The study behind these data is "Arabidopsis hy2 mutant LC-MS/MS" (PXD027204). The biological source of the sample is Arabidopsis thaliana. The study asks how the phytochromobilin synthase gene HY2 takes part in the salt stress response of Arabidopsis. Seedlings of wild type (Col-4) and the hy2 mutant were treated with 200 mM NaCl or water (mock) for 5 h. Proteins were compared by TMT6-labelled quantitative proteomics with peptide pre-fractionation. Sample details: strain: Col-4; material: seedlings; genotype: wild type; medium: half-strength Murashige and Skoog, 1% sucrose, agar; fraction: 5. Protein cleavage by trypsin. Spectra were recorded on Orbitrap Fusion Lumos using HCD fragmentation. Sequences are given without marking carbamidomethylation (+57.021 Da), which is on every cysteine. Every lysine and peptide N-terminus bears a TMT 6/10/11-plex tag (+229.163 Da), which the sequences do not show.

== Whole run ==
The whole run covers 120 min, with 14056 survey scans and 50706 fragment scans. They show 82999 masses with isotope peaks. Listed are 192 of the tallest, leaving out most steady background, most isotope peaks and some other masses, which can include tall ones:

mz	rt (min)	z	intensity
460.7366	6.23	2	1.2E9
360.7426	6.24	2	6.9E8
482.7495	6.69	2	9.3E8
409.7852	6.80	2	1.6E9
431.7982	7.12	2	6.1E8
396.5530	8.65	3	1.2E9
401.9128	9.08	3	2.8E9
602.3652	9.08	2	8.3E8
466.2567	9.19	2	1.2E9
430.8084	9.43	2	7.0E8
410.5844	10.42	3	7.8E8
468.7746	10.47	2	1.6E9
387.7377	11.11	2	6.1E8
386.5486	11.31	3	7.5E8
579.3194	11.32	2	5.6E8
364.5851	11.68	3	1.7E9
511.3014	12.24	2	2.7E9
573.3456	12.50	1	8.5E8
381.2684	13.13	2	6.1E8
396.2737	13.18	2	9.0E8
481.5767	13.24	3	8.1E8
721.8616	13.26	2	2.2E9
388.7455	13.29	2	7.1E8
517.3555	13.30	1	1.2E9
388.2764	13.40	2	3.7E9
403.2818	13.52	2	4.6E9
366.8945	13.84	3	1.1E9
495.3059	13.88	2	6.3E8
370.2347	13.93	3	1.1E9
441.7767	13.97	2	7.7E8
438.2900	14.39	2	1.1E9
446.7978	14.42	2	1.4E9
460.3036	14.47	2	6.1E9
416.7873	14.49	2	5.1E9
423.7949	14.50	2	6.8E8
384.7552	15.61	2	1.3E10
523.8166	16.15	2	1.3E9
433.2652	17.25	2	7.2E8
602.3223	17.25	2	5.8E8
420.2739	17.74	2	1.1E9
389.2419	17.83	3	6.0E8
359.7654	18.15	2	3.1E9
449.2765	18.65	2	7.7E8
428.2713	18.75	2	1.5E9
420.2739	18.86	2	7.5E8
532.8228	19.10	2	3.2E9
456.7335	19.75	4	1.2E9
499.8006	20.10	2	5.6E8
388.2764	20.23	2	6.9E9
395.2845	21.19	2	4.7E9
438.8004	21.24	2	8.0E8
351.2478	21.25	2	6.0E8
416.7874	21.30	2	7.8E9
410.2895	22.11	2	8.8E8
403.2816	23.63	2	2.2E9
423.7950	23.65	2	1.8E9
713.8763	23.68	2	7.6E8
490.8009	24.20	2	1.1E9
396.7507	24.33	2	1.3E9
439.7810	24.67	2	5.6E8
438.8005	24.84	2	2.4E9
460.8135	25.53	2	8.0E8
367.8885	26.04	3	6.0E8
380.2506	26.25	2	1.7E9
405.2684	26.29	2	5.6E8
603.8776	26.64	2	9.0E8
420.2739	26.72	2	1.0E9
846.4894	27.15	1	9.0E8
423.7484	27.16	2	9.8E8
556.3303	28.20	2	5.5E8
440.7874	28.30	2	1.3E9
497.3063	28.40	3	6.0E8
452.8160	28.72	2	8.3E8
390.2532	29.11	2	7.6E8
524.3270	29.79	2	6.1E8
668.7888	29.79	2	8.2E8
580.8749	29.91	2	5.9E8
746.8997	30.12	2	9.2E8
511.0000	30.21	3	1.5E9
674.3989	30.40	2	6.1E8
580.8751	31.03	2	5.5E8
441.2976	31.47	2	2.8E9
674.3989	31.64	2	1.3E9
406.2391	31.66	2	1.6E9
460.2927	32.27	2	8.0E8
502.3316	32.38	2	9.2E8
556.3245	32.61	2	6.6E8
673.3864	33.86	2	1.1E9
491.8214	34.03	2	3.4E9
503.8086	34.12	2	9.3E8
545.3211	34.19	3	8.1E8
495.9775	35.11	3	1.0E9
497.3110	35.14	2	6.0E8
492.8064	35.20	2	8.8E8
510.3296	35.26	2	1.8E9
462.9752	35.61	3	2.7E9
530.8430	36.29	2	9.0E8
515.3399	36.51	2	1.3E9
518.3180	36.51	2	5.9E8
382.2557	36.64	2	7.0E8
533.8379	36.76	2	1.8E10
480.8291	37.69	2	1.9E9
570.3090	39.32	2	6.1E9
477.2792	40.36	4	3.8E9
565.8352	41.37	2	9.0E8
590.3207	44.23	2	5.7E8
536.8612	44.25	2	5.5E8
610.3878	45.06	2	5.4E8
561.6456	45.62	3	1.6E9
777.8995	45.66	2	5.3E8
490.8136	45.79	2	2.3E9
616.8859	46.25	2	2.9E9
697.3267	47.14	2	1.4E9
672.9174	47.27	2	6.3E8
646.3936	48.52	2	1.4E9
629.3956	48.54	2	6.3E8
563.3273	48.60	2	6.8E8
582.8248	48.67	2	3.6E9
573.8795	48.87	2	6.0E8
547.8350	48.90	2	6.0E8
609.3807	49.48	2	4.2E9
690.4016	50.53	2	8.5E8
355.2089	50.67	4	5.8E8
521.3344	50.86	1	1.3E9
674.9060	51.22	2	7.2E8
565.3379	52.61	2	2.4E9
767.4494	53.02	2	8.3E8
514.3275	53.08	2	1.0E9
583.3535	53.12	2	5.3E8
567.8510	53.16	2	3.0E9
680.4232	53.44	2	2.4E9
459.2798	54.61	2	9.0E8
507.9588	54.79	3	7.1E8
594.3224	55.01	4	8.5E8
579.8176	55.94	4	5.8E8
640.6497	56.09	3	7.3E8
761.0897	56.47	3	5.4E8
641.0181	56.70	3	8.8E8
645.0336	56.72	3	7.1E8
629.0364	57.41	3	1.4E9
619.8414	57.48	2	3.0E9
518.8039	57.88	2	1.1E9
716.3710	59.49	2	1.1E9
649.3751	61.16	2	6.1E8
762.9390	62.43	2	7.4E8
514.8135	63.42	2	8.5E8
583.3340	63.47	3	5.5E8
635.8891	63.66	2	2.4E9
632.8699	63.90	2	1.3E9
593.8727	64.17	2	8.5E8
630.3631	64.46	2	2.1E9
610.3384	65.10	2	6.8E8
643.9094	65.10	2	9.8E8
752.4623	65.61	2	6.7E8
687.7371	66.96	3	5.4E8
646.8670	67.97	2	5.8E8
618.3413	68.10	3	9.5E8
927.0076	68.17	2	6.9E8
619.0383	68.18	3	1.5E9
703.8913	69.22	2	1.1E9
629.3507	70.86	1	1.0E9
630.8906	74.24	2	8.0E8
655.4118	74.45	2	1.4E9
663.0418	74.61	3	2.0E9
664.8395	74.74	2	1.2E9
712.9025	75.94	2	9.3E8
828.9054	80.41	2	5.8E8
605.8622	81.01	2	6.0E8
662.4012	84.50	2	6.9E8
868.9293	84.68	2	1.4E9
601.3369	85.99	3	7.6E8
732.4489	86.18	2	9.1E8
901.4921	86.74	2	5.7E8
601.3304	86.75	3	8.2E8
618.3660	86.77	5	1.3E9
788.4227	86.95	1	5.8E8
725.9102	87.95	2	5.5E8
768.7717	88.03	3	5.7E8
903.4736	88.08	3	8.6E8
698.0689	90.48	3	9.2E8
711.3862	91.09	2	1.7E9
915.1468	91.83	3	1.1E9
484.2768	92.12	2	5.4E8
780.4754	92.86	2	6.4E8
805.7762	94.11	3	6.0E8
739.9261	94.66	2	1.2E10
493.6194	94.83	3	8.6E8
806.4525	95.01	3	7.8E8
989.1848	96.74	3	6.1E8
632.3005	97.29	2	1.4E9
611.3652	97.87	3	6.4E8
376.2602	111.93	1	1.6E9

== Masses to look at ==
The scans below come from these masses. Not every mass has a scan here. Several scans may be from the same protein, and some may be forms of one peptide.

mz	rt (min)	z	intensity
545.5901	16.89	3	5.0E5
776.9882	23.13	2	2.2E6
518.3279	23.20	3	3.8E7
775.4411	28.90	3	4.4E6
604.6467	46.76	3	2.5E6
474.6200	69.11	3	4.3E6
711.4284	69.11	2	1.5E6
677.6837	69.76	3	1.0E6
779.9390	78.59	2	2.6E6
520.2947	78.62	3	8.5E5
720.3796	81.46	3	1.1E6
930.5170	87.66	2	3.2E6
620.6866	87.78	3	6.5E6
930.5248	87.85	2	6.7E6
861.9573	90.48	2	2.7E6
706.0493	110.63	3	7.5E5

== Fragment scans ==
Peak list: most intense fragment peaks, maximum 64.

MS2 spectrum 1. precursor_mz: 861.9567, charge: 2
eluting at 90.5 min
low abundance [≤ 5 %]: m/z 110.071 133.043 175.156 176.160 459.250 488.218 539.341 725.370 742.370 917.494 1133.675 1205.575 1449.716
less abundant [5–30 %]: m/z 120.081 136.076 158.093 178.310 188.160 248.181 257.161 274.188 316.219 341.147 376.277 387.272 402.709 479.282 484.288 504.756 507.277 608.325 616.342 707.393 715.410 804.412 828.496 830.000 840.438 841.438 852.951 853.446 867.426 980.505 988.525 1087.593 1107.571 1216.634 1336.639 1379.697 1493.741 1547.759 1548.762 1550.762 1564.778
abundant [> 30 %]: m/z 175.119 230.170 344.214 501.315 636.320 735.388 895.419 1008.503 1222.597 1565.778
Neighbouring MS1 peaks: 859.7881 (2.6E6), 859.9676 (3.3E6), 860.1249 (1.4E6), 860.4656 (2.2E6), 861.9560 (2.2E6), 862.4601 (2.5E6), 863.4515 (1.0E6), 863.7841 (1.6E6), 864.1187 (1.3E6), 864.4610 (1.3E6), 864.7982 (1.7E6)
Suggested sequence: NYEVCIVDNLVR
Confidence in the match: 99%
Close rivals: none found
Source protein: UDP-sulfoquinovose synthase, chloroplastic (SQD1, O48917)
Explained peaks:
mz,ion
175.119,y1
274.188,y2
387.272,y3
501.315,y4
616.342,y5
715.410,y6
828.496,y7
988.525,y8
1087.593,y9
1216.634,y10
1379.697,y11
344.214,b1
507.277,b2
636.320,b3
735.388,b4
895.419,b5
1008.503,b6
1107.571,b7
1222.597,b8
1336.639,b9
1449.716,b10
158.093,y1-NH3
257.161,y2-NH3
484.288,y4-NH3
1205.575,b8-NH3
316.219,a1
479.282,a2
608.325,a3
707.393,a4
867.426,a5
980.505,a6
852.951,parent-H2O++
853.446,parent-NH3++
488.218,int. CIVD
133.043,immonium C(cam)
136.076,immonium Y
230.170,intact tag

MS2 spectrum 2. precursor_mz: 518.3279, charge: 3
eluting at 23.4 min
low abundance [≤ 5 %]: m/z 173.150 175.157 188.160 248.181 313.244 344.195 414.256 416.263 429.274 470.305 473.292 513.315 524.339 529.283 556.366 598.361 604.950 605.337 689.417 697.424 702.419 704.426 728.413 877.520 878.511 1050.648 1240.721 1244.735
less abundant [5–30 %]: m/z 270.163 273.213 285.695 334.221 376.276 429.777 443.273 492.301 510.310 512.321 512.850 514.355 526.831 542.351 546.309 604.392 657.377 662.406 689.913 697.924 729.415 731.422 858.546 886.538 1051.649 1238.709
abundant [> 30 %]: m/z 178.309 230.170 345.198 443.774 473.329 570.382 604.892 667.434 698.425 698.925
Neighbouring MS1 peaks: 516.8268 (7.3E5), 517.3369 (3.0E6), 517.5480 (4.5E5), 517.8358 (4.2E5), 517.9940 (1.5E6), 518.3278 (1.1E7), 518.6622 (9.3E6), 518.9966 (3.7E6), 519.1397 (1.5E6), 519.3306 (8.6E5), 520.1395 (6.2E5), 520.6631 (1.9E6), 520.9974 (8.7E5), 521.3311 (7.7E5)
Suggested sequence: DPSKPPPK
Confidence in the match: 99%
Close rivals: none found
Source protein: Peptidyl-prolyl cis-trans isomerase CYP26-2, chloroplastic (CYP26-2, F4HTT6)
Explained peaks:
mz,ion
376.276,y1
473.329,y2
570.382,y3
285.695,y3++
667.434,y4
334.221,y4++
512.850,y5++
556.366,y6++
604.892,y7++
345.198,b1
529.283,b3
886.538,b4
443.774,b4++
492.301,b5++
414.256,a2
858.546,a4
512.321,parent-H2O+++
524.339,int. PSK-H2O
542.351,int. PSK
230.170,intact tag

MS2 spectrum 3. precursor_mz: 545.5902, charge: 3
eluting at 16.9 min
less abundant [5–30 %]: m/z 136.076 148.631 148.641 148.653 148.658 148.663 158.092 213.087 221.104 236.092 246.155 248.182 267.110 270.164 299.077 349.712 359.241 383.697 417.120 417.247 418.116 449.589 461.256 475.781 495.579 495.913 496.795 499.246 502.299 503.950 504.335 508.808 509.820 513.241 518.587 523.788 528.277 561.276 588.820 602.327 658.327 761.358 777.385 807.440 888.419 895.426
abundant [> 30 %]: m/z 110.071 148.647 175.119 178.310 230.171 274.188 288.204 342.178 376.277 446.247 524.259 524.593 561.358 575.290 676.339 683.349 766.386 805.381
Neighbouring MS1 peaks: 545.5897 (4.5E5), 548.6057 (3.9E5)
Suggested sequence: TDETEM[+15.9949]HEELR
Confidence in the match: 99%
Close rivals: none found
Source protein: UDP-sulfoquinovose synthase, chloroplastic (SQD1, O48917)
Explained peaks:
mz,ion
175.119,y1
288.204,y2
417.247,y3
683.349,y5
342.178,y5++
446.247,b2
575.290,b3
676.339,b4
805.381,b5
158.092,y1-NH3
528.277,y4-H2O
766.386,y6-CH4SO
895.426,y7-CH4SO
658.327,b4-H2O
888.419,b6-CH4SO
777.385,a5
524.259,parent-CH4SO+++
110.071,immonium H
230.171,intact tag
524.593,parent-CH4SO+++ isotope

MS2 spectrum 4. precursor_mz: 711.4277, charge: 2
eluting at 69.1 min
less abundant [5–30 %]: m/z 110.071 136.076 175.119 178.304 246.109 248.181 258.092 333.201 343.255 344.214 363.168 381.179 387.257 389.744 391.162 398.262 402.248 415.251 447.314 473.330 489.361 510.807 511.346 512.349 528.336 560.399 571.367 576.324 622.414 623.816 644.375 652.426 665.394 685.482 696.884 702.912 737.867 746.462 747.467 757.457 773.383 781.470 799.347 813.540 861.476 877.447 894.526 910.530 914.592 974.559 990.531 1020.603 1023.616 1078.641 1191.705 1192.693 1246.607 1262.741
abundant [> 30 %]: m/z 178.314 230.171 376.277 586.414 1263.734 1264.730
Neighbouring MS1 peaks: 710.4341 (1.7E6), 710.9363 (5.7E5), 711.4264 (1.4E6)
Suggested sequence: NALHLLEVAGR
Confidence in the match: 99%
Close rivals: none found
Source protein: Probable uridine nucleosidase 2 (URH2, Q8LAC4)
Explained peaks:
mz,ion
175.119,y1
402.248,y4
644.375,y6
757.457,y7
894.526,y8
1078.641,y10
344.214,b1
415.251,b2
528.336,b3
665.394,b4
389.744,b5++
1020.603,b7
510.807,b7++
387.257,a2
702.912,parent-NH3++
110.071,immonium H
230.171,intact tag

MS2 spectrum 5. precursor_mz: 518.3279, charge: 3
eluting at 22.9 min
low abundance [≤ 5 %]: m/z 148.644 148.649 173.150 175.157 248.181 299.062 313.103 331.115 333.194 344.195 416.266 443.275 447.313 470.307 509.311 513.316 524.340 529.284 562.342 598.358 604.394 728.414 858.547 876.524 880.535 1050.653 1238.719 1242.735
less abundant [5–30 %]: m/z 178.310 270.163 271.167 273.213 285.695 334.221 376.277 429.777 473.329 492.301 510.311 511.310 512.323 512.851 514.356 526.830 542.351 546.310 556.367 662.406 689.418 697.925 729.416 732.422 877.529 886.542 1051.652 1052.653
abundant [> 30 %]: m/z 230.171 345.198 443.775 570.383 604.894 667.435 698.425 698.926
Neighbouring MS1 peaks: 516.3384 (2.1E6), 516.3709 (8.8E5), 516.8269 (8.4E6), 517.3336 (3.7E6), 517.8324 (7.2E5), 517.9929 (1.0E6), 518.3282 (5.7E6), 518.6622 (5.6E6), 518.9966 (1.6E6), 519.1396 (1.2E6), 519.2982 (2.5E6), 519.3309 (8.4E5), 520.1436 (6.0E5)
The same precursor as scan 2. The peaks in common include that scan's y2, y3, y3++, y4, y4++, y5++, y6++ and y7++.
Suggested sequence: DPSKPPPK
Confidence in the match: 99%
Close rivals: none found
Source protein: Peptidyl-prolyl cis-trans isomerase CYP26-2, chloroplastic (CYP26-2, F4HTT6)
Explained peaks:
mz,ion
376.277,y1
473.329,y2
570.383,y3
285.695,y3++
667.435,y4
334.221,y4++
512.851,y5++
556.367,y6++
604.894,y7++
345.198,b1
529.284,b3
886.542,b4
443.775,b4++
492.301,b5++
858.547,a4
512.323,parent-H2O+++
524.340,int. PSK-H2O
542.351,int. PSK
230.171,intact tag

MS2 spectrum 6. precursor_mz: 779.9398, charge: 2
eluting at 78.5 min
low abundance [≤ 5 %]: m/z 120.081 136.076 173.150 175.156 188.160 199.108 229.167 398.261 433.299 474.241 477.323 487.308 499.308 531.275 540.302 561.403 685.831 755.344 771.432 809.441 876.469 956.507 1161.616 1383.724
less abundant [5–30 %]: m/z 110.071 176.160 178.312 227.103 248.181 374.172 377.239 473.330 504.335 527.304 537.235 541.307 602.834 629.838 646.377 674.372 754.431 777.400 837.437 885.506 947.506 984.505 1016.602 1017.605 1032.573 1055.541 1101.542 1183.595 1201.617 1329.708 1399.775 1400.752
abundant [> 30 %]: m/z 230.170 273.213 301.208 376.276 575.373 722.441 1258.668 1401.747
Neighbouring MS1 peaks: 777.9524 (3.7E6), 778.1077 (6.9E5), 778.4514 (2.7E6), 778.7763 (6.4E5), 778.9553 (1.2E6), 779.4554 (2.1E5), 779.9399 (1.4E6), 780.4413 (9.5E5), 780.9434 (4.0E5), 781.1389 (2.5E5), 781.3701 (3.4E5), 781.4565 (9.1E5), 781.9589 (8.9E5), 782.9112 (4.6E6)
Suggested sequence: APEFYFAQK
Confidence in the match: 99%
Close rivals: none found
Source protein: Cellulose synthase A catalytic subunit 1 [UDP-forming] (CESA1, O48946)
Explained peaks:
mz,ion
376.276,y1
504.335,y2
575.373,y3
722.441,y4
885.506,y5
1032.573,y6
1161.616,y7
1258.668,y8
629.838,y8++
301.208,b1
398.261,b2
527.304,b3
674.372,b4
837.437,b5
984.505,b6
1055.541,b7
1183.595,b8
487.308,y2-NH3
273.213,a1
499.308,a3
646.377,a4
809.441,a5
956.507,a6
771.432,parent-NH3++
199.108,int. PE-CO
227.103,int. PE
374.172,int. PEF
537.235,int. PEFY
755.344,int. PEFYFA
120.081,immonium F
136.076,immonium Y
230.170,intact tag

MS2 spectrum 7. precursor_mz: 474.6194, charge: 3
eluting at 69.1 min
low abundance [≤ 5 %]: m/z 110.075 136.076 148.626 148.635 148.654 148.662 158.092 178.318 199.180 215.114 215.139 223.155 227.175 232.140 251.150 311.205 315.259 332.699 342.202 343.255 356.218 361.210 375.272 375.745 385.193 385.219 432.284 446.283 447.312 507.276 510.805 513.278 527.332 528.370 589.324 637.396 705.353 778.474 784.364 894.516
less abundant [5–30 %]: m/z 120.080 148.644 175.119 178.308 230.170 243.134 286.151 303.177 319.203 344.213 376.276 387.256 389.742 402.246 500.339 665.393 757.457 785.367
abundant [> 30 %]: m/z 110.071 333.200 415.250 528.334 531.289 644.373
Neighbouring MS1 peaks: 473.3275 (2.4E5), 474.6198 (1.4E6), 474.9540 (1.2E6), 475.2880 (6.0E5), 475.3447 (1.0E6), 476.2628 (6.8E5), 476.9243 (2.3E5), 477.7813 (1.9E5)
Same neutral mass as scan 4, in a different charge state and at about the same time. Shared peaks include scan 4's b4, b5++, b7++, y1, y4, y6, y7 and y8.
Suggested sequence: NALHLLEVAGR
Confidence in the match: 99%
Close rivals: none found
Source protein: Probable uridine nucleosidase 2 (URH2, Q8LAC4)
Explained peaks:
mz,ion
175.119,y1
232.140,y2
303.177,y3
402.246,y4
531.289,y5
644.373,y6
757.457,y7
894.516,y8
344.213,b1
415.250,b2
528.334,b3
665.393,b4
333.200,b4++
778.474,b5
389.742,b5++
446.283,b6++
510.805,b7++
158.092,y1-NH3
215.114,y2-NH3
286.151,y3-NH3
385.219,y4-NH3
513.278,y5-H2O
387.256,a2
500.339,a3
637.396,a4
199.180,int. LL-CO
215.139,int. LE-CO
223.155,int. LH-CO
227.175,int. LL
243.134,int. LE
251.150,int. LH
342.202,int. LEV
356.218,int. LLE
110.071,immonium H
230.170,intact tag

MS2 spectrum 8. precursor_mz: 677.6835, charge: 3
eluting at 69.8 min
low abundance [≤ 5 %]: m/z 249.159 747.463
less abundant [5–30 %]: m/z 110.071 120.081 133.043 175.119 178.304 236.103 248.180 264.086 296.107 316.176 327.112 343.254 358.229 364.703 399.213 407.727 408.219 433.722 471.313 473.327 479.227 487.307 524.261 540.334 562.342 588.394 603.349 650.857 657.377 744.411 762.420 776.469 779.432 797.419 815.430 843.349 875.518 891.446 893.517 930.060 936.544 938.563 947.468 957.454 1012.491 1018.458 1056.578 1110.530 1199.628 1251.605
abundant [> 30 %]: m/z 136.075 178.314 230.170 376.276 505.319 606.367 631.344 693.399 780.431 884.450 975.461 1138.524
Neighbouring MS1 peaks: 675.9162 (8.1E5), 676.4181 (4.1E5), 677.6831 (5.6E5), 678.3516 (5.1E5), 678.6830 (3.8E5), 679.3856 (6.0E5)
Suggested sequence: QLCPSCYLSSTEK
Confidence in the match: 99%
Close rivals: none found
Source protein: Sulfhydryl oxidase 1 (QSOX1, Q8W4J3)
Explained peaks:
mz,ion
376.276,y1
505.319,y2
606.367,y3
693.399,y4
780.431,y5
893.517,y6
1056.578,y7
358.229,b1
471.313,b2
631.344,b3
815.430,b5
975.461,b6
1138.524,b7
1251.605,b8
487.307,y2-H2O
762.420,y5-H2O
797.419,b5-H2O
957.454,b6-H2O
603.349,a3
947.468,a6
1110.530,a7
133.043,immonium C(cam)
136.075,immonium Y
230.170,intact tag

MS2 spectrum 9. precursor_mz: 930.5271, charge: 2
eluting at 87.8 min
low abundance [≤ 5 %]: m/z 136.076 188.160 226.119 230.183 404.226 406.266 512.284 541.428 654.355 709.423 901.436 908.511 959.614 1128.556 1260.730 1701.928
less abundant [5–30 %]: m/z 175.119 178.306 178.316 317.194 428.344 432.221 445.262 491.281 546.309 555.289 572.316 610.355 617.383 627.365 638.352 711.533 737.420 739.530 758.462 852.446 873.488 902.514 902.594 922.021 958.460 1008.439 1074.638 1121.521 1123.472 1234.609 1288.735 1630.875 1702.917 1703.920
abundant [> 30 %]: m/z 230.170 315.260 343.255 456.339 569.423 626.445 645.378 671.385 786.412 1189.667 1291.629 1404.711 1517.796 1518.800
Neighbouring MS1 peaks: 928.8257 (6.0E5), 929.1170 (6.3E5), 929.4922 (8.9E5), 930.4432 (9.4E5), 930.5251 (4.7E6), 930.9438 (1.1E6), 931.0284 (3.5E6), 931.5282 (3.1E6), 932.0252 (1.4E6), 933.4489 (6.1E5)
Suggested sequence: IIIGLYGDDVPAGTAR
Confidence in the match: 99%
Close rivals: none found
Source protein: Peptidyl-prolyl cis-trans isomerase CYP26-2, chloroplastic (CYP26-2, F4HTT6)
Explained peaks:
mz,ion
175.119,y1
404.226,y4
572.316,y6
671.385,y7
786.412,y8
901.436,y9
958.460,y10
1121.521,y11
1234.609,y12
1291.629,y13
1404.711,y14
1517.796,y15
343.255,b1
456.339,b2
569.423,b3
626.445,b4
739.530,b5
902.594,b6
959.614,b7
1074.638,b8
1189.667,b9
1288.735,b10
555.289,y6-NH3
654.355,y7-NH3
315.260,a1
428.344,a2
541.428,a3
711.533,a5
922.021,parent-NH3++
226.119,int. PAG
136.076,immonium Y
230.170,intact tag
1518.800,y15 isotope

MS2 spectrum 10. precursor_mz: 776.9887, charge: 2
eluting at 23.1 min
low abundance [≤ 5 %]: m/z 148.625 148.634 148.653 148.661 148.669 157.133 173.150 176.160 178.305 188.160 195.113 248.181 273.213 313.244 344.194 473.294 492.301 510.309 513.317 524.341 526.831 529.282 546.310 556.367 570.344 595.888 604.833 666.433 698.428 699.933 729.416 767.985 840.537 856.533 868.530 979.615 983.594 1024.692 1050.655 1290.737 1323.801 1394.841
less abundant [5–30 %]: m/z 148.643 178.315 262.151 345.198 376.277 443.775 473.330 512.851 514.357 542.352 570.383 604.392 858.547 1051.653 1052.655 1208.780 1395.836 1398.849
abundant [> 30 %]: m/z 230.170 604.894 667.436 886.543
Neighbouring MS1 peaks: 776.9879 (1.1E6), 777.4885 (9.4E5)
The same neutral mass as scan 2, in a different charge state and at about the same time. Recurring here: that scan's b5++, y1, y2, y3, y4, y5++, y6++ and y7++.
Suggested sequence: DPSKPPPK
Confidence in the match: 99%
Close rivals: none found
Source protein: Peptidyl-prolyl cis-trans isomerase CYP26-2, chloroplastic (CYP26-2, F4HTT6)
Explained peaks:
mz,ion
376.277,y1
473.330,y2
570.383,y3
667.436,y4
1024.692,y5
512.851,y5++
556.367,y6++
1208.780,y7
604.894,y7++
345.198,b1
529.282,b3
886.543,b4
443.775,b4++
983.594,b5
492.301,b5++
595.888,y7-H2O++
868.530,b4-H2O
858.547,a4
767.985,parent-H2O++
195.113,int. PP
524.341,int. PSK-H2O
542.352,int. PSK
230.170,intact tag

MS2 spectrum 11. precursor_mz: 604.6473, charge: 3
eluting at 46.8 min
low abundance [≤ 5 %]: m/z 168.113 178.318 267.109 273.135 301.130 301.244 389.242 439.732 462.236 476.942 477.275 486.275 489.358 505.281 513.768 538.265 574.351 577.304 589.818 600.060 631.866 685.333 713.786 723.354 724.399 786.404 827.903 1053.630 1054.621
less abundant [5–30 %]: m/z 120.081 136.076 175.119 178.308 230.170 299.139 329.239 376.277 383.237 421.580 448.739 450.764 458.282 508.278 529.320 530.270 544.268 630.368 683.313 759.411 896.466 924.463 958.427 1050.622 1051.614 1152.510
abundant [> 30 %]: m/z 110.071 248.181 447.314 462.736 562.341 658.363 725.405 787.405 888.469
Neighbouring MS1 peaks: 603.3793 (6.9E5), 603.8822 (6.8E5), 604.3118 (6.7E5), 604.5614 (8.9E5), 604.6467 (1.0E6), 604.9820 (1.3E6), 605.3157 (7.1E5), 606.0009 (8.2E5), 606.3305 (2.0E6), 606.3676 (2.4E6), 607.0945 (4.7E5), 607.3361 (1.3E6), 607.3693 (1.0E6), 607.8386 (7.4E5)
Suggested sequence: VEAEEHYYN[+0.9840]AK
Confidence in the match: 99%
Close rivals: none found
Source protein: UDP-sulfoquinovose synthase, chloroplastic (SQD1, O48917)
Explained peaks:
mz,ion
376.277,y1
447.314,y2
562.341,y3
725.405,y4
888.469,y5
329.239,b1
458.282,b2
529.320,b3
658.363,b4
787.405,b5
924.463,b6
462.736,b6++
544.268,b7++
683.313,b9++
301.244,a1
630.368,a4
759.411,a5
896.466,a6
267.109,int. EH
273.135,int. HY-CO
301.130,int. HY
110.071,immonium H
136.076,immonium Y
230.170,intact tag

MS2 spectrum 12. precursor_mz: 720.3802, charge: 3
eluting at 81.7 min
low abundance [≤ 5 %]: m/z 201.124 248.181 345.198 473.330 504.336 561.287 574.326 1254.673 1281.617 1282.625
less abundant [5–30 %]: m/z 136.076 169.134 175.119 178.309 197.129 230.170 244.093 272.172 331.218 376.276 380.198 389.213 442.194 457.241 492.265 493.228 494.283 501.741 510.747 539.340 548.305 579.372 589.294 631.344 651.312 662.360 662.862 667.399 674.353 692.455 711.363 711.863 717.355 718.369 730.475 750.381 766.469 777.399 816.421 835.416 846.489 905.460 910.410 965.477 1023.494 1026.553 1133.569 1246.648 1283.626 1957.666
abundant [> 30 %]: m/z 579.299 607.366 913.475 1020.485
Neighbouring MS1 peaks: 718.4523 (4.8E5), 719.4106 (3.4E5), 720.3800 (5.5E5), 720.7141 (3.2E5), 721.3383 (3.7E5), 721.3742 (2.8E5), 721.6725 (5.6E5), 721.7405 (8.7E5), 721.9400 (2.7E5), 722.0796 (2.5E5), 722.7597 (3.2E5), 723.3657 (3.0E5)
Suggested sequence: DFSPTQDLLPVQSTEPR
Confidence in the match: 99%
Close rivals: none found
Source protein: Protein PIN-LIKES 6 (PILS6, Q9LZN2)
Explained peaks:
mz,ion
175.119,y1
272.172,y2
589.294,y5
717.355,y6
816.421,y7
913.475,y8
457.241,y8++
1026.553,y9
1254.673,y11
345.198,b1
492.265,b2
579.299,b3
777.399,b5
905.460,b6
1020.485,b7
1133.569,b8
1246.648,b9
561.287,b3-H2O
442.194,int. PTQD
230.170,intact tag

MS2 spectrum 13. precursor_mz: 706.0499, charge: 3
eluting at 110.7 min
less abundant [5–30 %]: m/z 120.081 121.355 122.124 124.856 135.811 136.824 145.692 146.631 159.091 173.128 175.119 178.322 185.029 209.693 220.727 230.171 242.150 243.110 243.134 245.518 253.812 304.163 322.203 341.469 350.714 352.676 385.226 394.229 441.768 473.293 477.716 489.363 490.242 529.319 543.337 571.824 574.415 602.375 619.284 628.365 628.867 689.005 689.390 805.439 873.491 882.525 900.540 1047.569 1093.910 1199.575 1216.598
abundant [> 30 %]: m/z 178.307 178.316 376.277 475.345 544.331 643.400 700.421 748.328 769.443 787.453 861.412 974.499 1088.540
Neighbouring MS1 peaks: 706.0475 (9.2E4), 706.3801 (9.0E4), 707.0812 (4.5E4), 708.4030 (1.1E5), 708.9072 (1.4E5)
Suggested sequence: ATAAVGSLQNLIEEWER
Confidence in the match: 99%
Close rivals: none found
Source protein: Peptidyl-prolyl cis-trans isomerase CYP26-2, chloroplastic (CYP26-2, F4HTT6)
Explained peaks:
mz,ion
175.119,y1
304.163,y2
490.242,y3
619.284,y4
748.328,y5
861.412,y6
974.499,y7
1088.540,y8
1216.598,y9
473.293,b3
544.331,b4
643.400,b5
700.421,b6
787.453,b7
900.540,b8
1199.575,y9-NH3
769.443,b7-H2O
882.525,b8-H2O
242.150,int. LQ
243.110,int. QN
243.134,int. IE
159.091,immonium W
230.171,intact tag

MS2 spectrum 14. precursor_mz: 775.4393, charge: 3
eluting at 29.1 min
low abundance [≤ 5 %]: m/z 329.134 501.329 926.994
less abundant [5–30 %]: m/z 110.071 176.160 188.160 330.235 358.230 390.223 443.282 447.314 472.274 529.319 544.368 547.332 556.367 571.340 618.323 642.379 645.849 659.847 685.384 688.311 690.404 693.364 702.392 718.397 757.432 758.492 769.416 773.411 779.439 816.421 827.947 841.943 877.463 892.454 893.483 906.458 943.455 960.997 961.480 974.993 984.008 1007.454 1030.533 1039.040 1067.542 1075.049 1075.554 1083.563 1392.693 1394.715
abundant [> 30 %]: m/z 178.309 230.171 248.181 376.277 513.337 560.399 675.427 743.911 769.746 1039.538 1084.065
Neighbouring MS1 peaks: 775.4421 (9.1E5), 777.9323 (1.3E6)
Suggested sequence: unassigned

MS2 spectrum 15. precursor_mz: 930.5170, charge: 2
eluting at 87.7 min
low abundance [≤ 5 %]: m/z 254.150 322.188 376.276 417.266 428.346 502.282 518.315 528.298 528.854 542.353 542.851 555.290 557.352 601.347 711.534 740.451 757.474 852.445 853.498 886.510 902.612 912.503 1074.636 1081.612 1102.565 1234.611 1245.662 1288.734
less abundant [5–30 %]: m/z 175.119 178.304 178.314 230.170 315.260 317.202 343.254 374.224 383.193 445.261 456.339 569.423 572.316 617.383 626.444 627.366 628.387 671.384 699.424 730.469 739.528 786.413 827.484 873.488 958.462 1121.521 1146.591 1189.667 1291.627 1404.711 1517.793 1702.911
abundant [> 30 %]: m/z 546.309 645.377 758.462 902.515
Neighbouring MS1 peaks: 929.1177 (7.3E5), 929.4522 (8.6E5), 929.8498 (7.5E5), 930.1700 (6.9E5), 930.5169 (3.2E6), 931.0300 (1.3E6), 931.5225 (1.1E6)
Same precursor as scan 9 and at about the same time. Recurring here: scan 9's y7, y8, y10, y11, y12, y13, y14 and y15.
Suggested sequence: IIIGLYGDDVPAGTAR
Confidence in the match: 90%
Close rivals: none found
Source protein: Peptidyl-prolyl cis-trans isomerase CYP26-2, chloroplastic (CYP26-2, F4HTT6)
Explained peaks:
mz,ion
175.119,y1
572.316,y6
671.384,y7
786.413,y8
958.462,y10
1121.521,y11
1234.611,y12
1291.627,y13
1404.711,y14
1517.793,y15
343.254,b1
456.339,b2
569.423,b3
626.444,b4
739.528,b5
1074.636,b8
1189.667,b9
1288.734,b10
555.290,y6-NH3
315.260,a1
428.346,a2
711.534,a5
383.193,int. DVPA
230.170,intact tag

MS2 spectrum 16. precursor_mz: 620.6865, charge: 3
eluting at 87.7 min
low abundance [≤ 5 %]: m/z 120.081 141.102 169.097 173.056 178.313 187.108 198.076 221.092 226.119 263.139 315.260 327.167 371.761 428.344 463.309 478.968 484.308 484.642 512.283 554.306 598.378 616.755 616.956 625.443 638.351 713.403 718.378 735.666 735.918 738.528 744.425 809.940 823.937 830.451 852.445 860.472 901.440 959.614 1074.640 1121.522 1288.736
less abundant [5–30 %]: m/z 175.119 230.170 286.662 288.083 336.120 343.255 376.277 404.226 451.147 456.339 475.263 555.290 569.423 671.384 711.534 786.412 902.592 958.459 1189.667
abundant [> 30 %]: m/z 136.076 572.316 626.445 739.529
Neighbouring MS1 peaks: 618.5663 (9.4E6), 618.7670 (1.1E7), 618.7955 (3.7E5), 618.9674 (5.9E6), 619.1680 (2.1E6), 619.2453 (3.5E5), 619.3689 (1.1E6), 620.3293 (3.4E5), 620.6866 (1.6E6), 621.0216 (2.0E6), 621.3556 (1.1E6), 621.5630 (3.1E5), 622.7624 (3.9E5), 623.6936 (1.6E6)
Same neutral mass as scan 9, at another charge and at about the same time. Shared peaks include that scan's y1, y4, y6, y7, y8, y9, y10 and y11.
Suggested sequence: IIIGLYGDDVPAGTAR
Confidence in the match: 99%
Close rivals: none found
Source protein: Peptidyl-prolyl cis-trans isomerase CYP26-2, chloroplastic (CYP26-2, F4HTT6)
Explained peaks:
mz,ion
175.119,y1
404.226,y4
475.263,y5
572.316,y6
286.662,y6++
671.384,y7
786.412,y8
901.440,y9
958.459,y10
1121.522,y11
343.255,b1
456.339,b2
569.423,b3
626.445,b4
739.529,b5
902.592,b6
959.614,b7
1074.640,b8
1189.667,b9
1288.736,b10
554.306,y6-H2O
555.290,y6-NH3
315.260,a1
428.344,a2
711.534,a5
141.102,int. PA-CO
169.097,int. PA
173.056,int. GD
221.092,int. YG
226.119,int. PAG
288.083,int. GDD
327.167,int. PAGT
336.120,int. YGD
451.147,int. YGDD
136.076,immonium Y
230.170,intact tag

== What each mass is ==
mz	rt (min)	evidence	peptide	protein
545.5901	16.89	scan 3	TDETEM[+15.9949]HEELR	SQD1
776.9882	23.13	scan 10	DPSKPPPK	CYP26-2
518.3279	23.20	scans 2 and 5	DPSKPPPK	CYP26-2
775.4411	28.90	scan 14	unlabelled	-
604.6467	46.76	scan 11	VEAEEHYYN[+0.9840]AK	SQD1
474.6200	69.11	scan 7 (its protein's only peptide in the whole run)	NALHLLEVAGR	URH2 (rests on one peptide)
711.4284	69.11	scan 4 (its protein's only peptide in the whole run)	NALHLLEVAGR	URH2 (rests on one peptide)
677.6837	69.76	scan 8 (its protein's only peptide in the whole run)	QLCPSCYLSSTEK	QSOX1 (rests on one peptide)
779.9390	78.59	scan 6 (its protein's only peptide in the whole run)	APEFYFAQK	CESA1 (rests on one peptide)
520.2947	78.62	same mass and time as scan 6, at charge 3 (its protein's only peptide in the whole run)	APEFYFAQK	CESA1 (rests on one peptide)
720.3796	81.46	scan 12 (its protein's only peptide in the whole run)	DFSPTQDLLPVQSTEPR	PILS6 (rests on one peptide)
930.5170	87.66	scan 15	IIIGLYGDDVPAGTAR	CYP26-2
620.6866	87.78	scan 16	IIIGLYGDDVPAGTAR	CYP26-2
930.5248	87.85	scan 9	IIIGLYGDDVPAGTAR	CYP26-2
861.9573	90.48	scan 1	NYEVCIVDNLVR	SQD1
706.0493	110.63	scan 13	ATAAVGSLQNLIEEWER	CYP26-2

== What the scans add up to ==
- Scans 1, 3 and 11: 3 peptides of UDP-sulfoquinovose synthase, chloroplastic (SQD1, O48917). These scans cover residues 108-119, 300-310 and 411-421 of its 477 residues.
- Scans 2, 5, 9, 10, 13, 15 and 16: 3 peptides of Peptidyl-prolyl cis-trans isomerase CYP26-2, chloroplastic (CYP26-2, F4HTT6). These scans cover residues 108-123, 164-180 and 201-208 of its 317 residues.